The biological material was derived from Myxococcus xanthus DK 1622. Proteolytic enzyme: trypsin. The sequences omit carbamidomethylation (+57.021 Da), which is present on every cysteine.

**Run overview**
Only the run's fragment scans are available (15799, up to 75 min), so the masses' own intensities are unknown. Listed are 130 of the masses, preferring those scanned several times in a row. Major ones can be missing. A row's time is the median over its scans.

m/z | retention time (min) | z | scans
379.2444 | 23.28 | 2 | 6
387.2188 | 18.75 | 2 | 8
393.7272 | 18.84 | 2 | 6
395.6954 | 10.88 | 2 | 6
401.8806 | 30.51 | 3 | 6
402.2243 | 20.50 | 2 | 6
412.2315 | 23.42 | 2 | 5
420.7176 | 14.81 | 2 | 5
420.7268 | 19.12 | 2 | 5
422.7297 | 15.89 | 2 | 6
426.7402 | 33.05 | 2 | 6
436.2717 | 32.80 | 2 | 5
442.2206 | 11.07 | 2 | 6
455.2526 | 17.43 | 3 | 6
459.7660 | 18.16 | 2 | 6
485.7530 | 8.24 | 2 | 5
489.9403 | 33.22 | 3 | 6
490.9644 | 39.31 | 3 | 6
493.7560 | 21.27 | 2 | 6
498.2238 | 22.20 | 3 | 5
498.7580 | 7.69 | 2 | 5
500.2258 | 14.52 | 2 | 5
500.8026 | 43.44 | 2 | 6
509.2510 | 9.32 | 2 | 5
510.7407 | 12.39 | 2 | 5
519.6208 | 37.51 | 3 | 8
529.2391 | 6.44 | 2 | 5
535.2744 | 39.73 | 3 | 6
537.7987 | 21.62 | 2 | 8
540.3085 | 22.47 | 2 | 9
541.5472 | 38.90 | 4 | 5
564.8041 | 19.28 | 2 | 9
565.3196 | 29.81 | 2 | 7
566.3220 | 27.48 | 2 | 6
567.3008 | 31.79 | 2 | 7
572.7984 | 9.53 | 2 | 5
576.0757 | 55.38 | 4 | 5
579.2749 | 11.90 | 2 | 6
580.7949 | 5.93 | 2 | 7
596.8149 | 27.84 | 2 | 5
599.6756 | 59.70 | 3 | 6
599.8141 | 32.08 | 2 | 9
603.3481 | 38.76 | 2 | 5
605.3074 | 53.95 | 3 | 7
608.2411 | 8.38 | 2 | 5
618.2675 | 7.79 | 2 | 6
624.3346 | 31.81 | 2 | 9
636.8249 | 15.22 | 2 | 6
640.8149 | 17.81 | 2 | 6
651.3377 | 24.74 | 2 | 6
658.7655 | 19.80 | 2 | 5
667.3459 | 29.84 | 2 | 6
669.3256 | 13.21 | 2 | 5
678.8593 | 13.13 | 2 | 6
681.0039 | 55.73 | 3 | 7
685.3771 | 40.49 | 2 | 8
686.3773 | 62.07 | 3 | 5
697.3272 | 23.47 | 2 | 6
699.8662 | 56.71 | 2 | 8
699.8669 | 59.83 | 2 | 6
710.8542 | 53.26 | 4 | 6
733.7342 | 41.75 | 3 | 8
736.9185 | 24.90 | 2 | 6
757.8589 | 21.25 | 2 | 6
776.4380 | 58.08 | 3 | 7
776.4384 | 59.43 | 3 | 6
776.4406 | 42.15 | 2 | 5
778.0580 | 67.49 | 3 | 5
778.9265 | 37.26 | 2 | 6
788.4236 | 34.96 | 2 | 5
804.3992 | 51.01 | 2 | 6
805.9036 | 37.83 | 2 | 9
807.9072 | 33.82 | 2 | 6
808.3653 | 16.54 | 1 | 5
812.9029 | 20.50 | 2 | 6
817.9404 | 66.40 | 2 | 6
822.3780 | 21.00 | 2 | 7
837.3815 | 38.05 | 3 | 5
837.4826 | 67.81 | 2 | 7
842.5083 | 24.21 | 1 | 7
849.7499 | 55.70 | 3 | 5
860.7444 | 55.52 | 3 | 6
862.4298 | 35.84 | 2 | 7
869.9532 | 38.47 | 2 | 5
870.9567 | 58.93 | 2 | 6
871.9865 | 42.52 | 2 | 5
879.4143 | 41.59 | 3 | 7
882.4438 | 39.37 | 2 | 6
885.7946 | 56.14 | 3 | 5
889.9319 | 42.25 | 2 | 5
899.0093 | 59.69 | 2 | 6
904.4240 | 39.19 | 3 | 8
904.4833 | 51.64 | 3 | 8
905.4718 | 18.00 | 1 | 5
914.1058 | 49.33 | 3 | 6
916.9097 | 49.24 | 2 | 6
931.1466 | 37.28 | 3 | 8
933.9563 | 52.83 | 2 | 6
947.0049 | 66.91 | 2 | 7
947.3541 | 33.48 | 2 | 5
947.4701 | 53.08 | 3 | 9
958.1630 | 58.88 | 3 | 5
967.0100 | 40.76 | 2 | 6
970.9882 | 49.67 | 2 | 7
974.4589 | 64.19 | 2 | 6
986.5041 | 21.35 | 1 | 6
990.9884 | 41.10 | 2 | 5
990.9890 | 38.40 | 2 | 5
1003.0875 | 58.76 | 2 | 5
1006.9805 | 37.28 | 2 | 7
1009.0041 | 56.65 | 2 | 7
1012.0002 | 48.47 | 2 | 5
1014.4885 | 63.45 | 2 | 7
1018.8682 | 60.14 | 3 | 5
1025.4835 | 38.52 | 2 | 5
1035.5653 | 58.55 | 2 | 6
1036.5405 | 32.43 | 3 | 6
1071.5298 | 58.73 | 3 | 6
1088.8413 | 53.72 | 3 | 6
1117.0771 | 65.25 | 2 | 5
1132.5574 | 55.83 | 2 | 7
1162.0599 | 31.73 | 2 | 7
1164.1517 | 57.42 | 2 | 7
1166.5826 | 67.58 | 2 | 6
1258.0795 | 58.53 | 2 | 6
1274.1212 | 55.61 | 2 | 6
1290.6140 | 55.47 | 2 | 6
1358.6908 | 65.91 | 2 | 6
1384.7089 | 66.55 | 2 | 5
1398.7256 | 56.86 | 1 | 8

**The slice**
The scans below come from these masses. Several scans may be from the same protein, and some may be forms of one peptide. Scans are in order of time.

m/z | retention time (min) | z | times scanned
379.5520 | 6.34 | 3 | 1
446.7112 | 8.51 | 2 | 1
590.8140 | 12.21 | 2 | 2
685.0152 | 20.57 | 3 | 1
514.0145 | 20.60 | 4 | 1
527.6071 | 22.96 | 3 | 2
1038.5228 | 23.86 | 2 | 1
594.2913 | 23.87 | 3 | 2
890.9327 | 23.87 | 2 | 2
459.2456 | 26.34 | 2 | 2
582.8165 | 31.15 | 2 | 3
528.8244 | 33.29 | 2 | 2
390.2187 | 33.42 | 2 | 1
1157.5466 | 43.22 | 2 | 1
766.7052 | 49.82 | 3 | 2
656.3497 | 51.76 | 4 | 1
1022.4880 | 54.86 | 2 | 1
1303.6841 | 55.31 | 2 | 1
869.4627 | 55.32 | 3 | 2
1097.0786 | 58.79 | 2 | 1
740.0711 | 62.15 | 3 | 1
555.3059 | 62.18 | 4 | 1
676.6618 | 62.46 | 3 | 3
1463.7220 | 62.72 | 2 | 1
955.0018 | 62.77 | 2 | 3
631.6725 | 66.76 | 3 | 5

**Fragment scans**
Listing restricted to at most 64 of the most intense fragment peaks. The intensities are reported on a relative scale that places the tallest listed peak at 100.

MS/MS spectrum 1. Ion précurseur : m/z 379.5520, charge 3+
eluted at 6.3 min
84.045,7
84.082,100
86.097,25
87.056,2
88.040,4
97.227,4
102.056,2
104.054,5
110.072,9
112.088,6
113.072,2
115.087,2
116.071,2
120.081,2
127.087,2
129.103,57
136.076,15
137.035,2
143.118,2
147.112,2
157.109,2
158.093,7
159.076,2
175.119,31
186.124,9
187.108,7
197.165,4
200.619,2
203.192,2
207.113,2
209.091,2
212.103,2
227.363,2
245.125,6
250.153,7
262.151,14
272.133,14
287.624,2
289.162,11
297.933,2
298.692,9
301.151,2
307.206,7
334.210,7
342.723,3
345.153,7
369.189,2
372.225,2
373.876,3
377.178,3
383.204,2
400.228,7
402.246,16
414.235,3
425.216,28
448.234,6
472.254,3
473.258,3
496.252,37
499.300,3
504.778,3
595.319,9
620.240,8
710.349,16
Interpretation: KLGKDVAYSR
P(correct): 0.99
Source protein: Antifreeze protein (MXAN_5582, Q1D0V2)
Labelled peaks: Imm-K-NH3 at 84.082, Imm-L/I at 86.097, Imm-D at 88.040, Imm-R-NH3 at 112.088, Imm-Y at 136.076, y1-H2O at 157.109, y1-NH3 at 158.093, y1 at 175.119, y2-NH3 at 245.125, y2 at 262.151, y5-H2O++ at 289.162, int. GKD at 301.151, precursor-NH3+++ at 373.876, int. LGKD at 414.235, y3 at 425.216, y8++ at 448.234, b9-NH3++ at 473.258, y4 at 496.252, y9++ at 504.778, y5 at 595.319, y6 at 710.349

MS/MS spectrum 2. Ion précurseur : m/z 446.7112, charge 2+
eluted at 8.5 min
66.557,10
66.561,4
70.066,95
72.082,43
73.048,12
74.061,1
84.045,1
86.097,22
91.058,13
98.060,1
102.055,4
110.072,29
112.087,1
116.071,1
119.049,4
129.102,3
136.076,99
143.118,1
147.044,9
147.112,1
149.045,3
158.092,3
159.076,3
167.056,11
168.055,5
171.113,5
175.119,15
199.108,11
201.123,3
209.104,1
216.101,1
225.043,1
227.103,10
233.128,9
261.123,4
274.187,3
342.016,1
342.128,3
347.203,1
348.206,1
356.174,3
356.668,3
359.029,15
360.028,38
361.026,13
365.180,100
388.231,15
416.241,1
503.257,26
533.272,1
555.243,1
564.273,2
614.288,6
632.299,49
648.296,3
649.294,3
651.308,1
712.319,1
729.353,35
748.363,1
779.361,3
Interpretation: YPEN[Deamidated]NVR
P(correct): 0.99
Source protein: Antifreeze protein (MXAN_5582, Q1D0V2)
Labelled peaks: Imm-P at 70.066, Imm-V at 72.082, Imm-E-H2O at 84.045, Imm-E at 102.055, Imm-R-NH3 at 112.087, Imm-Y at 136.076, y1-NH3 at 158.092, y1 at 175.119, int. PE-CO at 199.108, int. PE at 227.103, a2 at 233.128, b2 at 261.123, y2 at 274.187, int. PEN[Deamidated] at 342.128, y6-H2O++ at 356.174, y6-NH3++ at 356.668, y6++ at 365.180, y3 at 388.231, y4 at 503.257, int. PEN[Deamidated]NV at 555.243, y5-H2O at 614.288, y5 at 632.299, y6-NH3 at 712.319, y6 at 729.353

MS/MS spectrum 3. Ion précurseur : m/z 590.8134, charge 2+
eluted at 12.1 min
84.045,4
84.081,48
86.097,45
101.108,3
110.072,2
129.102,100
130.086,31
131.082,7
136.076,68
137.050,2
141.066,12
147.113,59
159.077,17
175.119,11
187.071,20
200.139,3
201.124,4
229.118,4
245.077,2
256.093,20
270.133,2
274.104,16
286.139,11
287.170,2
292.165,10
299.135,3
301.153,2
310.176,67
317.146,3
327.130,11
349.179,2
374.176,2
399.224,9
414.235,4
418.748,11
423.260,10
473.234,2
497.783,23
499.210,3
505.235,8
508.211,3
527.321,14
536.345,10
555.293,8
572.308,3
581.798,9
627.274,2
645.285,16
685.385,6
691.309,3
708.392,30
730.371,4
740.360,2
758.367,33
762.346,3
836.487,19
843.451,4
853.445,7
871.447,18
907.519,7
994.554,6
Interpretation: ADSAKGDIIYK
P(correct): 0.99
Source protein: Antifreeze protein (MXAN_5582, Q1D0V2)
Labelled peaks: Imm-K-NH3 at 84.081, Imm-L/I at 86.097, Imm-K at 101.108, y1-H2O at 129.102, y1-NH3 at 130.086, Imm-Y at 136.076, y1 at 147.113, a2 at 159.077, b2 at 187.071, int. AK at 200.139, int. DI-CO at 201.124, int. DI at 229.118, b3-H2O at 256.093, b3 at 274.104, int. GDI at 286.139, int. SAK at 287.170, y2-H2O at 292.165, y2 at 310.176, b4-H2O at 327.130, int. GDII at 399.224, int. KGDI at 414.235, y7++ at 418.748, y3 at 423.260, b5 at 473.234, y9++ at 497.783, y4 at 536.345, y10++ at 555.293, b7-H2O at 627.274, b7 at 645.285, y6 at 708.392, a8 at 730.371, b8-H2O at 740.360, b8 at 758.367, y7 at 836.487, a9 at 843.451, b9-H2O at 853.445, b9 at 871.447, y8 at 907.519, y9 at 994.554

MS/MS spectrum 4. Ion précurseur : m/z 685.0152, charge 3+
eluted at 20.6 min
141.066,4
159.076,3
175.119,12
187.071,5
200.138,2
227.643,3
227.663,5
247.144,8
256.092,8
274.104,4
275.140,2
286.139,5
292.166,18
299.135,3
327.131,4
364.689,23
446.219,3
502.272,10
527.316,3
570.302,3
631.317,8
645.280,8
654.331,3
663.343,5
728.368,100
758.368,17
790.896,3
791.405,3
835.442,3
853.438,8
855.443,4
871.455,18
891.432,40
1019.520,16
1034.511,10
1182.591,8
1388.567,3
Relative to scan 3, this peptide measures about 872.41 Da heavier. The peaks in common include scan 3's b2, b3, b7, b8 and b9. Moved by the same mass: that scan's y1 to 1019.520 (y8 here), y2 to 1182.591 (y9 here).
Interpretation: ADSAKGDIIYKYPENNVR
P(correct): 0.99
Source protein: Antifreeze protein (MXAN_5582, Q1D0V2)
Labelled peaks: a2 at 159.076, y1 at 175.119, b2 at 187.071, int. AK at 200.138, b3-H2O at 256.092, b3 at 274.104, int. GDI at 286.139, int. YK at 292.166, b4-H2O at 327.131, y6++ at 364.689, y7++ at 446.219, y4 at 502.272, y5 at 631.317, b7 at 645.280, b12-H2O++ at 654.331, b12++ at 663.343, y6 at 728.368, b8 at 758.368, b9-H2O at 853.438, b9 at 871.455, y7 at 891.432, y8 at 1019.520, b10 at 1034.511, y9 at 1182.591

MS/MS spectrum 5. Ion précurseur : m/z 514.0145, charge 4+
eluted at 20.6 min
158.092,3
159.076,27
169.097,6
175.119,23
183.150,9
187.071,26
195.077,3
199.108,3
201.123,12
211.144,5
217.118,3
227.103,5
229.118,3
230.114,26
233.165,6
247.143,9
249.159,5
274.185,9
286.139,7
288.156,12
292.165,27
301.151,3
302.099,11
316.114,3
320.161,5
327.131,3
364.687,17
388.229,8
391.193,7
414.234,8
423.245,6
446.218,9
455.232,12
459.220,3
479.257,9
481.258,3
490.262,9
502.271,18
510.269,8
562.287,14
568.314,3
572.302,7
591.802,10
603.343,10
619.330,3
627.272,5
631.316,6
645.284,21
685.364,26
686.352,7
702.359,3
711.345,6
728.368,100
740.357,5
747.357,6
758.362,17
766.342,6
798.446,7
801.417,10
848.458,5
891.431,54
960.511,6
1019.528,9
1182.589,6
Same neutral mass as scan 4, at another charge and at about the same time. The peaks in common include scan 4's y4, y5, y6, y6++, y7, y7++, y8 and y9.
Interpretation: ADSAKGDIIYKYPENNVR
P(correct): 0.99
Source protein: Antifreeze protein (MXAN_5582, Q1D0V2)
Labelled peaks: y1-NH3 at 158.092, a2 at 159.076, y1 at 175.119, b2 at 187.071, int. PE-CO at 199.108, int. DI-CO at 201.123, int. PE at 227.103, int. DI at 229.118, y2 at 274.185, int. GDI at 286.139, int. YK at 292.165, int. KGD at 301.151, b4-H2O at 327.131, y6++ at 364.687, y3 at 388.229, int. KGDI at 414.234, y7++ at 446.218, y4 at 502.271, y8++ at 510.269, int. IYKY at 568.314, y9++ at 591.802, b7-H2O at 627.272, y5 at 631.316, b7 at 645.284, y6-NH3 at 711.345, y6 at 728.368, b8-H2O at 740.357, b8 at 758.362, y7 at 891.431, y8 at 1019.528, y9 at 1182.589
Another precursor seems to contribute: ADDIYNNKIVSER/3 at m/z 512.93, with b3 at 302.099, y3 at 391.193, y4 at 490.262, y5 at 603.343

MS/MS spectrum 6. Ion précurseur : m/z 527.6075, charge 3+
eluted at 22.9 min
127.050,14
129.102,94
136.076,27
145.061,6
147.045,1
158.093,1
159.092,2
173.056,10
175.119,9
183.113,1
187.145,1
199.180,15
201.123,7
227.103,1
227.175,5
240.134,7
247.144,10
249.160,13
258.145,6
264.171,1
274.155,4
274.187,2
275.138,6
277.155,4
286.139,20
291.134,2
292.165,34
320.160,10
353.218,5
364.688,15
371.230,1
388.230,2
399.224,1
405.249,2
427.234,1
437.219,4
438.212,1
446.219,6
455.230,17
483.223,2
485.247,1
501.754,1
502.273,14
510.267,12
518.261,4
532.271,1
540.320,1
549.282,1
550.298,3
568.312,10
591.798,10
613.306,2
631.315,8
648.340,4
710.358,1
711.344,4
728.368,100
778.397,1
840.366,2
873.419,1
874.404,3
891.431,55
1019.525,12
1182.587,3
Against scan 4, this peptide measures about 472.22 Da lighter. Shared peaks include scan 4's y4, y5, y6, y6++, y7, y7++, y8 and y9. Moved by the same mass: scan 4's b7 to 173.056 (b2 here), b8 to 286.139 (b3 here), b9 to 399.224 (b4 here).
Interpretation: GDIIYKYPENNVR
P(correct): 0.99
Source protein: Antifreeze protein (MXAN_5582, Q1D0V2)
Labelled peaks: Imm-Y at 136.076, a2 at 145.061, y1-NH3 at 158.093, b2 at 173.056, y1 at 175.119, int. II-CO at 199.180, int. PE at 227.103, int. II at 227.175, int. IY-CO at 249.160, a3 at 258.145, int. YK-CO at 264.171, y2 at 274.187, int. IY at 277.155, b3 at 286.139, int. YK at 292.165, y6++ at 364.688, a4 at 371.230, y3 at 388.230, b4 at 399.224, int. IYK at 405.249, y7++ at 446.219, int. YKY at 455.230, y4-NH3 at 485.247, y8-NH3++ at 501.754, y4 at 502.273, y8++ at 510.267, int. KYPE at 518.261, int. IYKY at 568.312, y9++ at 591.798, y5-H2O at 613.306, y5 at 631.315, y10++ at 648.340, y6-H2O at 710.358, y6-NH3 at 711.344, y6 at 728.368, y7-H2O at 873.419, y7-NH3 at 874.404, y7 at 891.431, y8 at 1019.525, y9 at 1182.587

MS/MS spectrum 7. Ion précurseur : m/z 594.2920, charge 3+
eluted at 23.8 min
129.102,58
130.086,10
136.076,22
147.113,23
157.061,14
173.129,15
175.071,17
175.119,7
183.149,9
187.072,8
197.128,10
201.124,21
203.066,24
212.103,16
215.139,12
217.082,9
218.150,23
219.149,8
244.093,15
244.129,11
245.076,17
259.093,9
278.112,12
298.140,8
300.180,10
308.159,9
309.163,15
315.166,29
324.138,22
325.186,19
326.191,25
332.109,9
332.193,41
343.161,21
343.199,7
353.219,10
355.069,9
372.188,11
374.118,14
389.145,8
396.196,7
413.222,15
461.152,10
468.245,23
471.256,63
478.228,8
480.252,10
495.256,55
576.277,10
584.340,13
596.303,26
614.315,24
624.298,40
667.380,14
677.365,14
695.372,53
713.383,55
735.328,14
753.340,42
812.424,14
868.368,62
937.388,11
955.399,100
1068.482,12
Interpretation: ELKDAGVLSDEEYNAK
P(correct): 0.99
Source protein: Antifreeze protein (MXAN_5582, Q1D0V2)
Labelled peaks: y1-H2O at 129.102, y1-NH3 at 130.086, Imm-Y at 136.076, y1 at 147.113, int. SD-CO at 175.071, int. DA at 187.072, y2-NH3 at 201.124, int. SD at 203.066, a2 at 215.139, int. DE-CO at 217.082, y2 at 218.150, int. DAG at 244.093, int. KD at 244.129, int. DE at 245.076, int. EE at 259.093, int. YN at 278.112, y3-NH3 at 315.166, int. SDE at 332.109, y3 at 332.193, int. DAGV at 343.161, b3-H2O at 353.219, int. KDAG at 372.188, int. DEE at 374.118, int. SDEE at 461.152, b4-H2O at 468.245, y4-NH3 at 478.228, y4 at 495.256, b6-H2O at 596.303, b6 at 614.315, y5 at 624.298, b7-H2O at 695.372, b7 at 713.383, y6-H2O at 735.328, y6 at 753.340, y7 at 868.368, y8-H2O at 937.388, y8 at 955.399, y9 at 1068.482

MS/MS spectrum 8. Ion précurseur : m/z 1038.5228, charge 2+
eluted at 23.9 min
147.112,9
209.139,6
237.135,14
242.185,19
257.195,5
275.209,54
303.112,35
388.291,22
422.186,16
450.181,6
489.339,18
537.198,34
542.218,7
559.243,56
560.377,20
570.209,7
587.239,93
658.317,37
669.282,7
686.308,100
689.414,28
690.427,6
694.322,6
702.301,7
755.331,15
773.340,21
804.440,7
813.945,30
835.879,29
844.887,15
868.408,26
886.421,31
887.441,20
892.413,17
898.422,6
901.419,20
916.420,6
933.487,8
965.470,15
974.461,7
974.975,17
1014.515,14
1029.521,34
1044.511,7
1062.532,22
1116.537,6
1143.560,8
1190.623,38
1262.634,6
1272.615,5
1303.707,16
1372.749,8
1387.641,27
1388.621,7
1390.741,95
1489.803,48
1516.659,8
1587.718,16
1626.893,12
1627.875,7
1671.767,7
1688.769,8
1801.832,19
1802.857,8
Interpretation: MGNFHVSIKEEDEATLKK
P(correct): 0.99
Source protein: Antifreeze protein (MXAN_5582, Q1D0V2)
Labelled peaks: y1 at 147.112, int. HV-CO at 209.139, int. HV at 237.135, int. IK at 242.185, y2-H2O at 257.195, y2 at 275.209, b3 at 303.112, y3 at 388.291, a4 at 422.186, b4 at 450.181, y4 at 489.339, a5 at 559.243, y5 at 560.377, b5-NH3 at 570.209, b5 at 587.239, a6 at 658.317, b6-NH3 at 669.282, b6 at 686.308, y6 at 689.414, b12++ at 694.322, b7-H2O at 755.331, b7 at 773.340, y7 at 804.440, y14++ at 813.945, b15-H2O++ at 835.879, b15++ at 844.887, b8-H2O at 868.408, b8 at 886.421, b16-H2O++ at 892.413, b16++ at 901.419, y8 at 933.487, b17++ at 965.470, b9 at 1014.515, precursor-H2O++ at 1029.521, y9-H2O at 1044.511, y9 at 1062.532, b10 at 1143.560, y10 at 1190.623, b11 at 1272.615, y11 at 1303.707, y12-H2O at 1372.749, b12 at 1387.641, y12 at 1390.741, y13 at 1489.803, b13 at 1516.659, b14 at 1587.718, y14 at 1626.893, b15 at 1688.769, b16 at 1801.832

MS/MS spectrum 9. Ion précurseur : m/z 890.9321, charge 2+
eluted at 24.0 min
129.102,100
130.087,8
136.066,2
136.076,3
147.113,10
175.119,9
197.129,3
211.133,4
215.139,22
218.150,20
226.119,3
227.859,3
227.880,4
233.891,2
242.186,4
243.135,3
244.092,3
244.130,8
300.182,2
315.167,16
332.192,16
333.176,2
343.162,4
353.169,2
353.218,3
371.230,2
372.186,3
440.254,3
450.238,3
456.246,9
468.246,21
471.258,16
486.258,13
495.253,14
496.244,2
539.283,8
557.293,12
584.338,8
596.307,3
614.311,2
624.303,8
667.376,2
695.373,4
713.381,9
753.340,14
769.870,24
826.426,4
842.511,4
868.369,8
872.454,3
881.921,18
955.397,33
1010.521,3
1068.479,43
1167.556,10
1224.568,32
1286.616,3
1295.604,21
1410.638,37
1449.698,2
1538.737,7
The same neutral mass as scan 7, in a different charge state and at about the same time. Recurring here: that scan's y2, y3, y4, y5, y6, y7, y8 and y9.
Interpretation: ELKDAGVLSDEEYNAK
P(correct): 0.99
Source protein: Antifreeze protein (MXAN_5582, Q1D0V2)
Labelled peaks: y1-H2O at 129.102, y1-NH3 at 130.087, Imm-Y at 136.076, y1 at 147.113, a2 at 215.139, y2 at 218.150, int. LK at 242.186, b2 at 243.135, int. DAG at 244.092, int. KD at 244.130, y3-NH3 at 315.167, y3 at 332.192, int. DAGV at 343.162, b3-H2O at 353.218, b3 at 371.230, int. KDAG at 372.186, b4-H2O at 468.246, b4 at 486.258, y4 at 495.253, b5-H2O at 539.283, b5 at 557.293, b6-H2O at 596.307, b6 at 614.311, y5 at 624.303, b7-H2O at 695.373, b7 at 713.381, y6 at 753.340, y14++ at 769.870, y15++ at 826.426, y7 at 868.369, precursor-H2O++ at 881.921, y8 at 955.397, b10-H2O at 1010.521, y9 at 1068.479, y10 at 1167.556, y11 at 1224.568, b12 at 1286.616, y12 at 1295.604, y13 at 1410.638, b13 at 1449.698, y14 at 1538.737

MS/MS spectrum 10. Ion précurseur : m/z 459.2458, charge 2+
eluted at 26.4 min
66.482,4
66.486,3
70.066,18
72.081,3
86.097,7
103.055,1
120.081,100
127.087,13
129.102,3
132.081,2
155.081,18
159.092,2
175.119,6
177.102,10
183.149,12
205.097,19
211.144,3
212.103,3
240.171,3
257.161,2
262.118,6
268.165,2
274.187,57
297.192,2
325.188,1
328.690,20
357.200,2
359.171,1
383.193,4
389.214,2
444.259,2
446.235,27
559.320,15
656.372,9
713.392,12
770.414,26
Interpretation: FGGPIGDVR
P(correct): 0.99
Source protein: Antifreeze protein (MXAN_5582, Q1D0V2)
Labelled peaks: Imm-P at 70.066, Imm-V at 72.081, Imm-L/I at 86.097, Imm-F at 120.081, int. GP-CO at 127.087, int. GP at 155.081, y1 at 175.119, a2 at 177.102, int. PI-CO at 183.149, b2 at 205.097, int. PI at 211.144, int. GGP at 212.103, y2-NH3 at 257.161, b3 at 262.118, int. GPI at 268.165, y2 at 274.187, int. GGPI at 325.188, y6++ at 328.690, y7++ at 357.200, b4 at 359.171, int. PIGD at 383.193, y3 at 389.214, y4 at 446.235, y5 at 559.320, y6 at 656.372, y7 at 713.392, y8 at 770.414

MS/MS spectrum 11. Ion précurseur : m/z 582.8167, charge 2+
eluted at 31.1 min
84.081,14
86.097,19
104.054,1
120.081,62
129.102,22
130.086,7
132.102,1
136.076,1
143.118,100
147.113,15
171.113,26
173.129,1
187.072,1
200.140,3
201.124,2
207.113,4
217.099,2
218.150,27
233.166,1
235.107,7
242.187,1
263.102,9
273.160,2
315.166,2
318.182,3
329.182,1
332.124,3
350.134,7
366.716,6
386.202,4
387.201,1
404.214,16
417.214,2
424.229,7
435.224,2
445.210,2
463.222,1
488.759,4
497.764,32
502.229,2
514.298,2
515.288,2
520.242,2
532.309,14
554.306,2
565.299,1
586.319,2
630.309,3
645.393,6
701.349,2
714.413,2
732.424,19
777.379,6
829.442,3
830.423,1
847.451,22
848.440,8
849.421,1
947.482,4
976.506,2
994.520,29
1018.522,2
Interpretation: GIFDSIKGEAK
P(correct): 0.99
Source protein: Antifreeze protein (MXAN_5582, Q1D0V2)
Labelled peaks: Imm-K-NH3 at 84.081, Imm-L/I at 86.097, Imm-F at 120.081, y1-H2O at 129.102, y1-NH3 at 130.086, a2 at 143.118, y1 at 147.113, b2 at 171.113, int. GE at 187.072, y2-H2O at 200.140, y2-NH3 at 201.124, y2 at 218.150, int. FD-CO at 235.107, int. IK at 242.187, int. FD at 263.102, int. KGE at 315.166, b3 at 318.182, y3-H2O at 329.182, int. FDS-H2O at 332.124, int. FDS at 350.134, y7++ at 366.716, y4-H2O at 386.202, y4 at 404.214, y8++ at 424.229, int. IFDS at 463.222, y9-H2O++ at 488.759, y9++ at 497.764, b5-H2O at 502.229, y5-H2O at 514.298, b5 at 520.242, y5 at 532.309, y10++ at 554.306, y6 at 645.393, y7-H2O at 714.413, y7 at 732.424, y8-H2O at 829.442, y8-NH3 at 830.423, y8 at 847.451, b9 at 947.482, y9-H2O at 976.506, y9 at 994.520, b10 at 1018.522

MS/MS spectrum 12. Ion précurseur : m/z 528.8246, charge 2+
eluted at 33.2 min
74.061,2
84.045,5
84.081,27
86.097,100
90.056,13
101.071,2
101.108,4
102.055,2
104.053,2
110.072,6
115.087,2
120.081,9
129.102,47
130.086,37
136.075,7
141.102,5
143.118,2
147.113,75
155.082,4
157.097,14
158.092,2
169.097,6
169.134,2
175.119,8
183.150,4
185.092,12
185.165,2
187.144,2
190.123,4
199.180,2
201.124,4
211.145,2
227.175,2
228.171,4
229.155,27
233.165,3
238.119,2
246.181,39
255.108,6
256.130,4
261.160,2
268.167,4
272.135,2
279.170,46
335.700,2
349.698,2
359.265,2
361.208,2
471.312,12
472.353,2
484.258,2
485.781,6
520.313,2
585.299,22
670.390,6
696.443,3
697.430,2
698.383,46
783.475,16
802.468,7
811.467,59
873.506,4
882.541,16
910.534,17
Interpretation: DRIAELLVK
P(correct): 0.99
Source protein: Antifreeze protein (MXAN_5582, Q1D0V2)
Labelled peaks: Imm-E-H2O at 84.045, Imm-K-NH3 at 84.081, Imm-L/I at 86.097, Imm-K at 101.108, Imm-E at 102.055, y1-H2O at 129.102, y1-NH3 at 130.086, y1 at 147.113, int. LL-CO at 199.180, int. LL at 227.175, y2-H2O at 228.171, y2-NH3 at 229.155, y2 at 246.181, b2-NH3 at 255.108, b2 at 272.135, b6++ at 349.698, y3 at 359.265, y8++ at 471.312, y4 at 472.353, precursor-NH3++ at 520.313, b5 at 585.299, a6 at 670.390, b6 at 698.383, a7 at 783.475, b7 at 811.467, a8 at 882.541, b8 at 910.534

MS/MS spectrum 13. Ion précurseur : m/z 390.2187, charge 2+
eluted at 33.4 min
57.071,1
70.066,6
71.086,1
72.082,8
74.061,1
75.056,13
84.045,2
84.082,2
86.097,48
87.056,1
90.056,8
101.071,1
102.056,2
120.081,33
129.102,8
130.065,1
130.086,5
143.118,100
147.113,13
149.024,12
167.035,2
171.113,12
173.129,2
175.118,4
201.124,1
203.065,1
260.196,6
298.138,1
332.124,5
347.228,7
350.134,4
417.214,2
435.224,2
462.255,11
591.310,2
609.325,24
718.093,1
Against scan 11, the neutral mass is about 385.20 Da lighter. Recurring here: that scan's b2 and y1. Shifted by that mass: that scan's y6 to 260.196 (y2 here), y7 to 347.228 (y3 here), y8 to 462.255 (y4 here), y9 to 609.325 (y5 here).
Interpretation: GIFDSIK
P(correct): 0.99
Source protein: Antifreeze protein (MXAN_5582, Q1D0V2)
Labelled peaks: Imm-K-NH3 at 84.082, Imm-L/I at 86.097, Imm-F at 120.081, y1-H2O at 129.102, y1-NH3 at 130.086, a2 at 143.118, y1 at 147.113, b2 at 171.113, int. SI-CO at 173.129, int. SI at 201.124, int. DS at 203.065, y2 at 260.196, int. FDS-H2O at 332.124, y3 at 347.228, int. FDS at 350.134, y4 at 462.255, y5-H2O at 591.310, y5 at 609.325

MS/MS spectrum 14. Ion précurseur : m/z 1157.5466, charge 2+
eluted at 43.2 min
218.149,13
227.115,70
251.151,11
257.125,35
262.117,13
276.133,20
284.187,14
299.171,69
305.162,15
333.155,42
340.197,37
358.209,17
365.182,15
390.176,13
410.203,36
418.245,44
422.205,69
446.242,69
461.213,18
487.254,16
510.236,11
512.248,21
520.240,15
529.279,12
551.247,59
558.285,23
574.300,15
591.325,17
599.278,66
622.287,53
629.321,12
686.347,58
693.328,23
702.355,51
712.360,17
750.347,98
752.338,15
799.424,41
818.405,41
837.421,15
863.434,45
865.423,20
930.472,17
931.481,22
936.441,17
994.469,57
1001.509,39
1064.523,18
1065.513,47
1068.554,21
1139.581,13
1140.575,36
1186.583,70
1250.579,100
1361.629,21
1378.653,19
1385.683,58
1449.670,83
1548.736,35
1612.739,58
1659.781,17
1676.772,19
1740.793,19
Interpretation: LAGGFQQYAQGQAMLGAAEGM[Oxidation]AK
P(correct): 0.99
Source protein: Antifreeze protein (MXAN_5582, Q1D0V2)
Labelled peaks: y2 at 218.149, int. QQ at 257.125, int. GGF at 262.117, int. FQ at 276.133, b4 at 299.171, int. GFQ at 333.155, y4-CH4SO at 358.209, y3 at 365.182, int. GGFQ at 390.176, a5 at 418.245, y4 at 422.205, b5 at 446.242, int. GFQQ at 461.213, y5-CH4SO at 487.254, y5 at 551.247, y6-CH4SO at 558.285, b6 at 574.300, y6 at 622.287, y7-CH4SO at 629.321, y8-CH4SO at 686.347, y7 at 693.328, b7 at 702.355, y8 at 750.347, y9-CH4SO at 799.424, a8 at 837.421, y9 at 863.434, b8 at 865.423, y10-CH4SO at 930.472, b9 at 936.441, y10 at 994.469, y11-CH4SO at 1001.509, b10 at 1064.523, y11 at 1065.513, y13-CH4SO at 1186.583, y13 at 1250.579, y14-NH3 at 1361.629, y14 at 1378.653, y15-CH4SO at 1385.683, y15 at 1449.670, y16-CH4SO at 1548.736, y16 at 1612.739, y17 at 1740.793

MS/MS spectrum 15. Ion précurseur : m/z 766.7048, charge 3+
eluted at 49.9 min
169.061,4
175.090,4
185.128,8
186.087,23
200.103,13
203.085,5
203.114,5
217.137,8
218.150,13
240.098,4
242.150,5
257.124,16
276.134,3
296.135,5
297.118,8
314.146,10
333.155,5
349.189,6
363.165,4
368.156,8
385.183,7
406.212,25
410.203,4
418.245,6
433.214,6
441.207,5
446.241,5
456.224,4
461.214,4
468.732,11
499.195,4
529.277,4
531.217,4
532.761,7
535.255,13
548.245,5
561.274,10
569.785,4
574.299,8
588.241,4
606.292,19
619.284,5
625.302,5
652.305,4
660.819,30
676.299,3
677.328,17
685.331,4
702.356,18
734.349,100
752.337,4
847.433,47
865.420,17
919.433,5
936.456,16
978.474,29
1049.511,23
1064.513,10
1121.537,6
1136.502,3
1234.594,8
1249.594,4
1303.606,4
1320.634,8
Compared with scan 14, this peptide measures about 15.99 Da lighter. Shared peaks include scan 14's b5, b6, b7, b8, b9, b10 and y2. Moved by the same mass: that scan's y3 to 349.189, y4 to 406.212, y5 to 535.255, y6 to 606.292, y7 to 677.328.
Interpretation: LAGGFQQYAQGQAMLGAAEGMAK
P(correct): 0.99
Source protein: Antifreeze protein (MXAN_5582, Q1D0V2)
Labelled peaks: int. AM-CO at 175.090, b2 at 185.128, int. QG at 186.087, int. AQ at 200.103, int. AM at 203.085, y2 at 218.150, b3 at 242.150, int. QQ at 257.124, int. FQ at 276.134, int. QGQ at 314.146, int. GFQ at 333.155, y3 at 349.189, int. QYA at 363.165, int. AQGQ at 385.183, y4 at 406.212, a5 at 418.245, b5 at 446.241, int. GFQQ at 461.214, y5 at 535.255, b6 at 574.299, y6 at 606.292, y7 at 677.328, b7-NH3 at 685.331, b7 at 702.356, y8 at 734.349, y9 at 847.433, b8 at 865.420, b9-NH3 at 919.433, b9 at 936.456, y10 at 978.474, y11 at 1049.511, b10 at 1064.513, b11 at 1121.537, y13 at 1234.594, b12 at 1249.594, b13-NH3 at 1303.606, b13 at 1320.634

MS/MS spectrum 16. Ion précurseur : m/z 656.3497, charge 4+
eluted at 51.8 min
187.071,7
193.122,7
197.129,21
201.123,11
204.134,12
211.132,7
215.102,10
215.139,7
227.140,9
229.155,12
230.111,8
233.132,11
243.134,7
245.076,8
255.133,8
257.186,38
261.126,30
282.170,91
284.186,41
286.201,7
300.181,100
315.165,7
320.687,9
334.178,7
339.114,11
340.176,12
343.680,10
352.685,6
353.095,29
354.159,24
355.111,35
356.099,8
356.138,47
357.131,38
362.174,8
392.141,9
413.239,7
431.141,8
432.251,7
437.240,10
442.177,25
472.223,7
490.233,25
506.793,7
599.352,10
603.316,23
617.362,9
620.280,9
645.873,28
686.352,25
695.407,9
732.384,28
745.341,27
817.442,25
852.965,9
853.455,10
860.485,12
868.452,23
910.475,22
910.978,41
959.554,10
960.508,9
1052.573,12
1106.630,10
Interpretation: M[Oxidation]LTQLTVDADEVALFVKDGKVEGK
P(correct): 0.99
Source protein: Antifreeze protein (MXAN_5582, Q1D0V2)
Labelled peaks: b2-CH4SO at 197.129, y2 at 204.134, a2 at 233.132, b2 at 261.126, y6-H2O++ at 300.181, y3-H2O at 315.165, a3 at 334.178, b3 at 362.174, int. EVAL at 413.239, int. DADE at 431.141, b4-H2O at 472.223, b4 at 490.233, y6-H2O at 599.352, b5 at 603.316, y6 at 617.362, y12++ at 645.873, b6-H2O at 686.352, y13++ at 695.407, y7 at 732.384, y15++ at 817.442, y16++ at 852.965, y8 at 860.485, y17++ at 910.475, y17++ iso1 at 910.978, y9 at 959.554, y10 at 1106.630

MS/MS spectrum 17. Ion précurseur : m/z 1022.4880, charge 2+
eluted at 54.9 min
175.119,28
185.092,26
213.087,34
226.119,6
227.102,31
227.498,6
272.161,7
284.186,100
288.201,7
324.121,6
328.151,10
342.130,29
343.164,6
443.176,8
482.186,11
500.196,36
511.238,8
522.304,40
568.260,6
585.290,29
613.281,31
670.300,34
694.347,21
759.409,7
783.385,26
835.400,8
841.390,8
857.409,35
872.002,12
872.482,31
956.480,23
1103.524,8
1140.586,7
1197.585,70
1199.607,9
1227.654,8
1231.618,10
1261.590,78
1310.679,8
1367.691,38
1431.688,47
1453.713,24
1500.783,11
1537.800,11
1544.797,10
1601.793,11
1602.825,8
Interpretation: DPETGLGIGTM[Oxidation]VYGDFSIR
P(correct): 0.99
Source protein: Antifreeze protein (MXAN_5582, Q1D0V2)
Labelled peaks: y1 at 175.119, a2 at 185.092, b2 at 213.087, int. PE at 227.102, int. TGL at 272.161, y2 at 288.201, b3-H2O at 324.121, int. PET at 328.151, b3 at 342.130, b4 at 443.176, b5-H2O at 482.186, b5 at 500.196, y4 at 522.304, a6 at 585.290, b6 at 613.281, b7 at 670.300, y6 at 694.347, b8 at 783.385, y7 at 857.409, y8 at 956.480, y9 at 1103.524, y11-CH4SO at 1197.585, y11 at 1261.590, y13-CH4SO at 1367.691, y13 at 1431.688, y15-CH4SO at 1537.800, y14 at 1544.797, y15 at 1601.793

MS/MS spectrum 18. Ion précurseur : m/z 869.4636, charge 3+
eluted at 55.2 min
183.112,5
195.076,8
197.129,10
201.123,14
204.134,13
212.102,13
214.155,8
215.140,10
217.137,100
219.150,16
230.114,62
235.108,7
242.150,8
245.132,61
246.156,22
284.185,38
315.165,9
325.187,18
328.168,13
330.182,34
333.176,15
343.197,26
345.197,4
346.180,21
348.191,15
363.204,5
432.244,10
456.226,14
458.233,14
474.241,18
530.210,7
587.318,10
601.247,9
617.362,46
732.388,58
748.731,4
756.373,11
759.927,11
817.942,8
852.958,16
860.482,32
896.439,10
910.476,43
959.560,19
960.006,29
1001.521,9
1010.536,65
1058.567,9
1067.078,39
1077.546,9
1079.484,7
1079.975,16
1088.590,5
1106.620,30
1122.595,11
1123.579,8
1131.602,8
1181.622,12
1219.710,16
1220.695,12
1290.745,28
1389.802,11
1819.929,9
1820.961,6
Relative to scan 16, the neutral mass is about 16.00 Da lighter. Shared peaks include scan 16's y2, y6, y7, y8, y9, y10, y16++ and y17++. Moved by the same mass: scan 16's b2 to 245.132, b3 to 346.180, b4 to 474.241, b5 to 587.318.
Interpretation: MLTQLTVDADEVALFVKDGKVEGK
P(correct): 0.99
Source protein: Antifreeze protein (MXAN_5582, Q1D0V2)
Labelled peaks: int. TV-H2O at 183.112, int. LT-H2O at 197.129, int. TV at 201.123, y2 at 204.134, int. TQ-H2O at 212.102, int. QL-CO at 214.155, int. LT at 215.140, a2 at 217.137, int. TQ at 230.114, int. QL at 242.150, b2 at 245.132, y3-H2O at 315.165, int. LTQ-H2O at 325.187, b3-H2O at 328.168, y3 at 333.176, int. LTQ at 343.197, b3 at 346.180, y4 at 432.244, b4-H2O at 456.226, b4 at 474.241, b5 at 587.318, y6 at 617.362, y7 at 732.388, y14++ at 759.927, y16++ at 852.958, y8 at 860.482, y17++ at 910.476, y9 at 959.560, y18++ at 960.006, y19-H2O++ at 1001.521, y19++ at 1010.536, y20-NH3++ at 1058.567, y20++ at 1067.078, y10-H2O at 1088.590, y10 at 1106.620, y21-NH3++ at 1122.595, y22++ at 1181.622, y11 at 1219.710, y12 at 1290.745, y13 at 1389.802, y17 at 1819.929

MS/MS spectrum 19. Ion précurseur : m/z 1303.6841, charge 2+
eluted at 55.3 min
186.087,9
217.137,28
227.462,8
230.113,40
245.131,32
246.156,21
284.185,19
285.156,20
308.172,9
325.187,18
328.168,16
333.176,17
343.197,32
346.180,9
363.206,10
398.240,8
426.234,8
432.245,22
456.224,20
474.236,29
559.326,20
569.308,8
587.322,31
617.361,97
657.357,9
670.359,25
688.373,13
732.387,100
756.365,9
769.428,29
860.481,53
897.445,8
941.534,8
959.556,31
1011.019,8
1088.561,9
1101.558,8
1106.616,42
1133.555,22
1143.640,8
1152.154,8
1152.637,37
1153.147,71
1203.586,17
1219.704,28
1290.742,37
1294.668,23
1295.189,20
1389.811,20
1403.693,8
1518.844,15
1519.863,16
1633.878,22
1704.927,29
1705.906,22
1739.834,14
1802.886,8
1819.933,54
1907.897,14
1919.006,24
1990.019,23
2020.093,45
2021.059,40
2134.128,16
The same neutral mass as scan 18, in a different charge state and at about the same time. Recurring here: scan 18's y7, y8, y9, y10, y11, y12, y13 and y17.
Interpretation: MLTQLTVDADEVALFVKDGKVEGK
P(correct): 0.99
Source protein: Antifreeze protein (MXAN_5582, Q1D0V2)
Labelled peaks: a2 at 217.137, int. TQ at 230.113, b2 at 245.131, int. LTQ-H2O at 325.187, b3-H2O at 328.168, y3 at 333.176, int. LTQ at 343.197, b3 at 346.180, y4 at 432.245, b4-H2O at 456.224, b4 at 474.236, a5 at 559.326, b5-H2O at 569.308, b5 at 587.322, y6 at 617.361, b6-H2O at 670.359, b6 at 688.373, y7 at 732.387, b7-H2O at 769.428, y8 at 860.481, y9-H2O at 941.534, y9 at 959.556, y10 at 1106.616, y11 at 1219.704, y12 at 1290.742, precursor-H2O++ at 1294.668, precursor-NH3++ at 1295.189, y13 at 1389.811, y14 at 1518.844, y15 at 1633.878, y16 at 1704.927, y17 at 1819.933, y18 at 1919.006, b18 at 1990.019

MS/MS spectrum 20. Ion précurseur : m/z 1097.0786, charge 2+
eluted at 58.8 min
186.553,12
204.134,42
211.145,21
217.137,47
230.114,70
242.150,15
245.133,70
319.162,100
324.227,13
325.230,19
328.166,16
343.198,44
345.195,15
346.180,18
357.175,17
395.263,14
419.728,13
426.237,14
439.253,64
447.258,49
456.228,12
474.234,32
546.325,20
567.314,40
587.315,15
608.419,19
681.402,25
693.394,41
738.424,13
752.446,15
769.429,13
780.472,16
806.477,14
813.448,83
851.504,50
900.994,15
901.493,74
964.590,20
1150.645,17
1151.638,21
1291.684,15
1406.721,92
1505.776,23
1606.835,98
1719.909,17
Relative to scan 19, this peptide measures about 413.21 Da lighter. Shared peaks include scan 19's b2, b3, b4 and b5. Moved by the same mass: scan 19's y8 to 447.258 (y4 here), y10 to 693.394 (y6 here), y11 to 806.477 (y7 here), y17 to 1406.721 (y13 here), y18 to 1505.776 (y14 here).
Interpretation: MLTQLTVDADEVALFVKDGK
P(correct): 0.99
Source protein: Antifreeze protein (MXAN_5582, Q1D0V2)
Labelled peaks: y2 at 204.134, a2 at 217.137, int. TQ at 230.114, int. QL at 242.150, b2 at 245.133, y3 at 319.162, b3-H2O at 328.166, int. LTQ at 343.198, b3 at 346.180, y4 at 447.258, b4-H2O at 456.228, b4 at 474.234, y5 at 546.325, b5 at 587.315, y6 at 693.394, b7-H2O at 769.429, y7 at 806.477, y12 at 1291.684, y13 at 1406.721, y14 at 1505.776, y15 at 1606.835, y16 at 1719.909

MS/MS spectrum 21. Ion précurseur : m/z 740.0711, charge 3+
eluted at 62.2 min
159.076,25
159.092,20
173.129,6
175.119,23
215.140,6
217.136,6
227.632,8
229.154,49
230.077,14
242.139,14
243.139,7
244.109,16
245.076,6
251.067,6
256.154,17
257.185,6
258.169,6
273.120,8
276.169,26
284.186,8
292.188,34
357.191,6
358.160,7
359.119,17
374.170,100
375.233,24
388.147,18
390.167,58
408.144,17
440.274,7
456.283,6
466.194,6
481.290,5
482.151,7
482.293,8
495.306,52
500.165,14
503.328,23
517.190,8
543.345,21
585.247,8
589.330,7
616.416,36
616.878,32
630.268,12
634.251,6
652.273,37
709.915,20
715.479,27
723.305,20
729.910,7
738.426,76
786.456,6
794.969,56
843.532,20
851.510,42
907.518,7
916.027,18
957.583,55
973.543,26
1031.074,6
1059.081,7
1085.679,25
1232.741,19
Interpretation: TGNDELLGWFKNQVLKVTR
P(correct): 0.99
Source protein: Antifreeze protein (MXAN_5582, Q1D0V2)
Labelled peaks: b2 at 159.076, Imm-W at 159.092, y1 at 175.119, int. ND at 230.077, int. GW at 244.109, int. DE at 245.076, b3 at 273.120, y2 at 276.169, int. LGW at 357.191, int. DEL at 358.160, int. NDE at 359.119, y3 at 375.233, b4 at 388.147, b5-NH3 at 500.165, y4 at 503.328, b5 at 517.190, y9++ at 543.345, y5 at 616.416, y10++ at 616.878, b6 at 630.268, y11++ at 709.915, y6 at 715.479, y12-NH3++ at 729.910, y12++ at 738.426, y13-NH3++ at 786.456, y13++ at 794.969, y7 at 843.532, y14++ at 851.510, y15-NH3++ at 907.518, y15++ at 916.027, y8 at 957.583, y16++ at 973.543, y18++ at 1059.081, y9 at 1085.679, y10 at 1232.741

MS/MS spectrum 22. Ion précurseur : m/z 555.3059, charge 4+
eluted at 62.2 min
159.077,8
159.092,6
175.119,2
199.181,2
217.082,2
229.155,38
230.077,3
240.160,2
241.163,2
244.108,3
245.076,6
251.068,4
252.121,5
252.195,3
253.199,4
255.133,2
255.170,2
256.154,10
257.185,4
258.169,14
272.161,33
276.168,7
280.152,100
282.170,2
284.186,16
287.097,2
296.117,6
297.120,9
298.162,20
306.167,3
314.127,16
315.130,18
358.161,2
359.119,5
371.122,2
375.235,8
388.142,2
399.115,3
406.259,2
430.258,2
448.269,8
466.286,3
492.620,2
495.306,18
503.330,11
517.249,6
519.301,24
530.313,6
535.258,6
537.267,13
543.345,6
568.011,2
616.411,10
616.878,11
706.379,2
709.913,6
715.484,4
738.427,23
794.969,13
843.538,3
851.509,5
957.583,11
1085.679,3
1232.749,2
Same neutral mass as scan 21, at another charge and at about the same time. Shared peaks include scan 21's y9, y9++, y10, y10++, y11++, y12++, y13++ and y14++.
Interpretation: TGNDELLGWFKNQVLKVTR
P(correct): 0.99
Source protein: Antifreeze protein (MXAN_5582, Q1D0V2)
Labelled peaks: b2 at 159.077, Imm-W at 159.092, y1 at 175.119, y2 at 276.168, int. GND at 287.097, int. DEL at 358.161, int. NDE at 359.119, b4-NH3 at 371.122, y3 at 375.235, b4 at 388.142, y12+++ at 492.620, y4 at 503.330, y13+++ at 530.313, y9++ at 543.345, y14+++ at 568.011, y5 at 616.411, y10++ at 616.878, y11++ at 709.913, y6 at 715.484, y12++ at 738.427, y13++ at 794.969, y7 at 843.538, y14++ at 851.509, y8 at 957.583, y9 at 1085.679, y10 at 1232.749

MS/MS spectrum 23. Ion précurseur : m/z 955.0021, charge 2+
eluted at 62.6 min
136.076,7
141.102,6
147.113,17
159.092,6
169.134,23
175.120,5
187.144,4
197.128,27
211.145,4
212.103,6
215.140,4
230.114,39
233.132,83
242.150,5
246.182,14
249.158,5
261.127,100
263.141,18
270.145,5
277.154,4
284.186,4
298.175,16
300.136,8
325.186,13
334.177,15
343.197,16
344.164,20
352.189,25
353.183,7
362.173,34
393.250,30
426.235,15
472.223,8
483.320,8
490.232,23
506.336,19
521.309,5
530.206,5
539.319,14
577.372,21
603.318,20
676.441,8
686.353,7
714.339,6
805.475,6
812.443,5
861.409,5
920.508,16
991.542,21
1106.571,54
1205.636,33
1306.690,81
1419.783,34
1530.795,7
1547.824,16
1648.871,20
Against scan 16, the neutral mass is about 713.38 Da lighter. Shared peaks include that scan's b2, b3, b4 and b5. Shifted by that mass: scan 16's y9 to 246.182 (y2 here), y10 to 393.250 (y3 here).
Interpretation: M[Oxidation]LTQLTVDADEVALFVK
P(correct): 0.99
Source protein: Antifreeze protein (MXAN_5582, Q1D0V2)
Labelled peaks: y1 at 147.113, int. LT-CO at 187.144, b2-CH4SO at 197.128, int. TQ-H2O at 212.103, int. LT at 215.140, int. TQ at 230.114, a2 at 233.132, int. QL at 242.150, y2 at 246.182, b2 at 261.127, b3-CH4SO at 298.175, int. LTQ-H2O at 325.186, a3 at 334.177, int. LTQ at 343.197, b3-H2O at 344.164, b3 at 362.173, y3 at 393.250, b4-CH4SO at 426.235, b4-H2O at 472.223, b4 at 490.232, y4 at 506.336, b5-CH4SO at 539.319, y5 at 577.372, b5 at 603.318, y6 at 676.441, b6-H2O at 686.353, y7 at 805.475, y8 at 920.508, y9 at 991.542, y10 at 1106.571, y11 at 1205.636, y12 at 1306.690, y13 at 1419.783, y14-NH3 at 1530.795, y14 at 1547.824, y15 at 1648.871

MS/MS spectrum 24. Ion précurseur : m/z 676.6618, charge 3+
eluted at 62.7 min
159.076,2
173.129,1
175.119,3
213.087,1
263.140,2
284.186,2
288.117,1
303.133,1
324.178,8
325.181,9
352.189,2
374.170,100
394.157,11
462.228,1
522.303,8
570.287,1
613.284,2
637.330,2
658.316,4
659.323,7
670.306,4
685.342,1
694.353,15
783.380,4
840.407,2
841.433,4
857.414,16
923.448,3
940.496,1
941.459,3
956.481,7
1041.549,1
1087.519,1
Compared with scan 17, this peptide measures about 16.00 Da lighter. The peaks in common include that scan's b6, b7, b8, y1, y4, y6, y7 and y8. Shifted by that mass: scan 17's y9 to 1087.519.
Interpretation: DPETGLGIGTMVYGDFSIR
P(correct): 0.99
Source protein: Antifreeze protein (MXAN_5582, Q1D0V2)
Labelled peaks: y1 at 175.119, b2 at 213.087, int. ETG at 288.117, y4 at 522.303, b6 at 613.284, y5 at 637.330, b7 at 670.306, y6 at 694.353, b8 at 783.380, b9 at 840.407, y7 at 857.414, b10-H2O at 923.448, b10 at 941.459, y8 at 956.481, y9 at 1087.519

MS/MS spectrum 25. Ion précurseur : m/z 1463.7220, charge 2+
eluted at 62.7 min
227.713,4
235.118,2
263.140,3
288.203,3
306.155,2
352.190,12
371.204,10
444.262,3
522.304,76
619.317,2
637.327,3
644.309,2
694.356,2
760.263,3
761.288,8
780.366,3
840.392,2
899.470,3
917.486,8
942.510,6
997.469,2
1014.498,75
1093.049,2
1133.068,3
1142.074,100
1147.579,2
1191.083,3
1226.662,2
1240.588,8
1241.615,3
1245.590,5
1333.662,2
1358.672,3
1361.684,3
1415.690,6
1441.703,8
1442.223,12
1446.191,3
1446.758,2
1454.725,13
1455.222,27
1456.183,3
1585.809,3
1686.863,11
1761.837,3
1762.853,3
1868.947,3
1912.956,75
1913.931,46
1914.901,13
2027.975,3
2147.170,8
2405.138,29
Compared with scan 24, this peptide measures about 898.47 Da heavier. Shared peaks include scan 24's y4, y5 and y6.
Interpretation: FGGPIGDVRDPETGLGIGTMVYGDFSIR
P(correct): 0.90
Source protein: Antifreeze protein (MXAN_5582, Q1D0V2)
Labelled peaks: int. VY at 263.140, y2 at 288.203, int. DVR at 371.204, y4 at 522.304, y5-H2O at 619.317, y5 at 637.327, b7 at 644.309, y6 at 694.356, y7-NH3 at 840.392, b9 at 899.470, b10-NH3 at 997.469, b10 at 1014.498, y21-H2O++ at 1133.068, y21++ at 1142.074, y22-NH3++ at 1191.083, b12 at 1240.588, y11 at 1245.590, y12 at 1358.672, y26++ at 1361.684, y13 at 1415.690, precursor-H2O++ at 1454.725, precursor-NH3++ at 1455.222, y15 at 1585.809, y16 at 1686.863, y18 at 1912.956, y19 at 2027.975, b24 at 2405.138

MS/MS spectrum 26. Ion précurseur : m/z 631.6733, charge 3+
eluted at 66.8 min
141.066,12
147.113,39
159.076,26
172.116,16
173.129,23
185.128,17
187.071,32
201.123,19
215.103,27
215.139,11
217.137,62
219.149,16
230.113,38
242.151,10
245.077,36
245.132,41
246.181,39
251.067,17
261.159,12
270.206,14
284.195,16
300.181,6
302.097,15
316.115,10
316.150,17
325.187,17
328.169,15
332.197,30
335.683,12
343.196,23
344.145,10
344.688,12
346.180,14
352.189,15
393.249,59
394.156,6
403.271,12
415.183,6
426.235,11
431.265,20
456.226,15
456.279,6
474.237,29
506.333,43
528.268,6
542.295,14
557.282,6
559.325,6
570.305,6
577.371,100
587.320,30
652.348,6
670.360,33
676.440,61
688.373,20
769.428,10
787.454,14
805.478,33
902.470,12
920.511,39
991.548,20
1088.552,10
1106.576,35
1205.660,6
Against scan 23, the neutral mass is about 15.99 Da lighter. Shared peaks include that scan's y4, y5, y6, y7, y8, y9, y10 and y11. Shifted by that mass: scan 23's b2 to 245.132, b3 to 346.180, b4 to 474.237, b5 to 587.320.
Interpretation: MLTQLTVDADEVALFVK
P(correct): 0.99
Source protein: Antifreeze protein (MXAN_5582, Q1D0V2)
Labelled peaks: y1 at 147.113, int. DA-CO at 159.076, int. TV-CO at 173.129, int. AL at 185.128, int. DA at 187.071, int. TV at 201.123, int. VD at 215.103, int. LT at 215.139, a2 at 217.137, int. TQ at 230.113, int. QL at 242.151, int. DE at 245.077, b2 at 245.132, y2 at 246.181, int. LF at 261.159, int. VAL at 284.195, int. DAD at 302.097, int. ADE at 316.115, int. TVD at 316.150, int. LTQ-H2O at 325.187, b3-H2O at 328.169, int. ALF at 332.197, int. LTQ at 343.196, int. DEV at 344.145, b3 at 346.180, y3 at 393.249, int. ADEV at 415.183, int. VALF at 431.265, b4-H2O at 456.226, int. LTQL at 456.279, b4 at 474.237, y4 at 506.333, a5 at 559.325, b5-NH3 at 570.305, y5 at 577.371, b5 at 587.320, b6-H2O at 670.360, y6 at 676.440, b6 at 688.373, b7-H2O at 769.428, y7 at 805.478, b8 at 902.470, y8 at 920.511, y9 at 991.548, y10-H2O at 1088.552, y10 at 1106.576, y11 at 1205.660

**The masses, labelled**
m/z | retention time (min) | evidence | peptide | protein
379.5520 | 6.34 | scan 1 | KLGKDVAYSR | Antifreeze protein (Q1D0V2)
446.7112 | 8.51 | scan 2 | YPEN[Deamidated]NVR | Antifreeze protein (Q1D0V2)
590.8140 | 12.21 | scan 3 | ADSAKGDIIYK | Antifreeze protein (Q1D0V2)
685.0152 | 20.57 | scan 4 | ADSAKGDIIYKYPENNVR | Antifreeze protein (Q1D0V2)
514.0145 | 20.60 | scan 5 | ADSAKGDIIYKYPENNVR | Antifreeze protein (Q1D0V2)
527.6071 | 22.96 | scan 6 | GDIIYKYPENNVR | Antifreeze protein (Q1D0V2)
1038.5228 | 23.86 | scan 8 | MGNFHVSIKEEDEATLKK | Antifreeze protein (Q1D0V2)
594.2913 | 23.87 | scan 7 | ELKDAGVLSDEEYNAK | Antifreeze protein (Q1D0V2)
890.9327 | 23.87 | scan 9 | ELKDAGVLSDEEYNAK | Antifreeze protein (Q1D0V2)
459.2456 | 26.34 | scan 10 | FGGPIGDVR | Antifreeze protein (Q1D0V2)
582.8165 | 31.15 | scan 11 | GIFDSIKGEAK | Antifreeze protein (Q1D0V2)
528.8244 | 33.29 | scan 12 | DRIAELLVK | Antifreeze protein (Q1D0V2)
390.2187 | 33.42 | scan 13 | GIFDSIK | Antifreeze protein (Q1D0V2)
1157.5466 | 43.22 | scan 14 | LAGGFQQYAQGQAMLGAAEGM[Oxidation]AK | Antifreeze protein (Q1D0V2)
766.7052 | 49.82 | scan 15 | LAGGFQQYAQGQAMLGAAEGMAK | Antifreeze protein (Q1D0V2)
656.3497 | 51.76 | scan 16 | M[Oxidation]LTQLTVDADEVALFVKDGKVEGK | Antifreeze protein (Q1D0V2)
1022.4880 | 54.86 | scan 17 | DPETGLGIGTM[Oxidation]VYGDFSIR | Antifreeze protein (Q1D0V2)
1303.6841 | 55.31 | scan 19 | MLTQLTVDADEVALFVKDGKVEGK | Antifreeze protein (Q1D0V2)
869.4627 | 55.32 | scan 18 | MLTQLTVDADEVALFVKDGKVEGK | Antifreeze protein (Q1D0V2)
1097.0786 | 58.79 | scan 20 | MLTQLTVDADEVALFVKDGK | Antifreeze protein (Q1D0V2)
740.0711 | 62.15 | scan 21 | TGNDELLGWFKNQVLKVTR | Antifreeze protein (Q1D0V2)
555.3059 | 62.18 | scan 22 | TGNDELLGWFKNQVLKVTR | Antifreeze protein (Q1D0V2)
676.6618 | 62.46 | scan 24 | DPETGLGIGTMVYGDFSIR | Antifreeze protein (Q1D0V2)
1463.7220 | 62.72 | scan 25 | FGGPIGDVRDPETGLGIGTMVYGDFSIR | Antifreeze protein (Q1D0V2)
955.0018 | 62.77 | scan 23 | M[Oxidation]LTQLTVDADEVALFVK | Antifreeze protein (Q1D0V2)
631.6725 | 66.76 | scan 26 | MLTQLTVDADEVALFVK | Antifreeze protein (Q1D0V2)

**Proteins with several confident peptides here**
- Scans 1, 2, 3, 4, 5, 6, 7, 8, 9, 10, 11, 12, 13, 14, 15, 16, 17, 18, 19, 20, 21, 22, 23, 24, 25 and 26: 18 peptides of Antifreeze protein (MXAN_5582, Q1D0V2). These scans cover residues 2-12, 19-60, 106-133, 150-177, 216-265 and 326-341 of its 349 residues.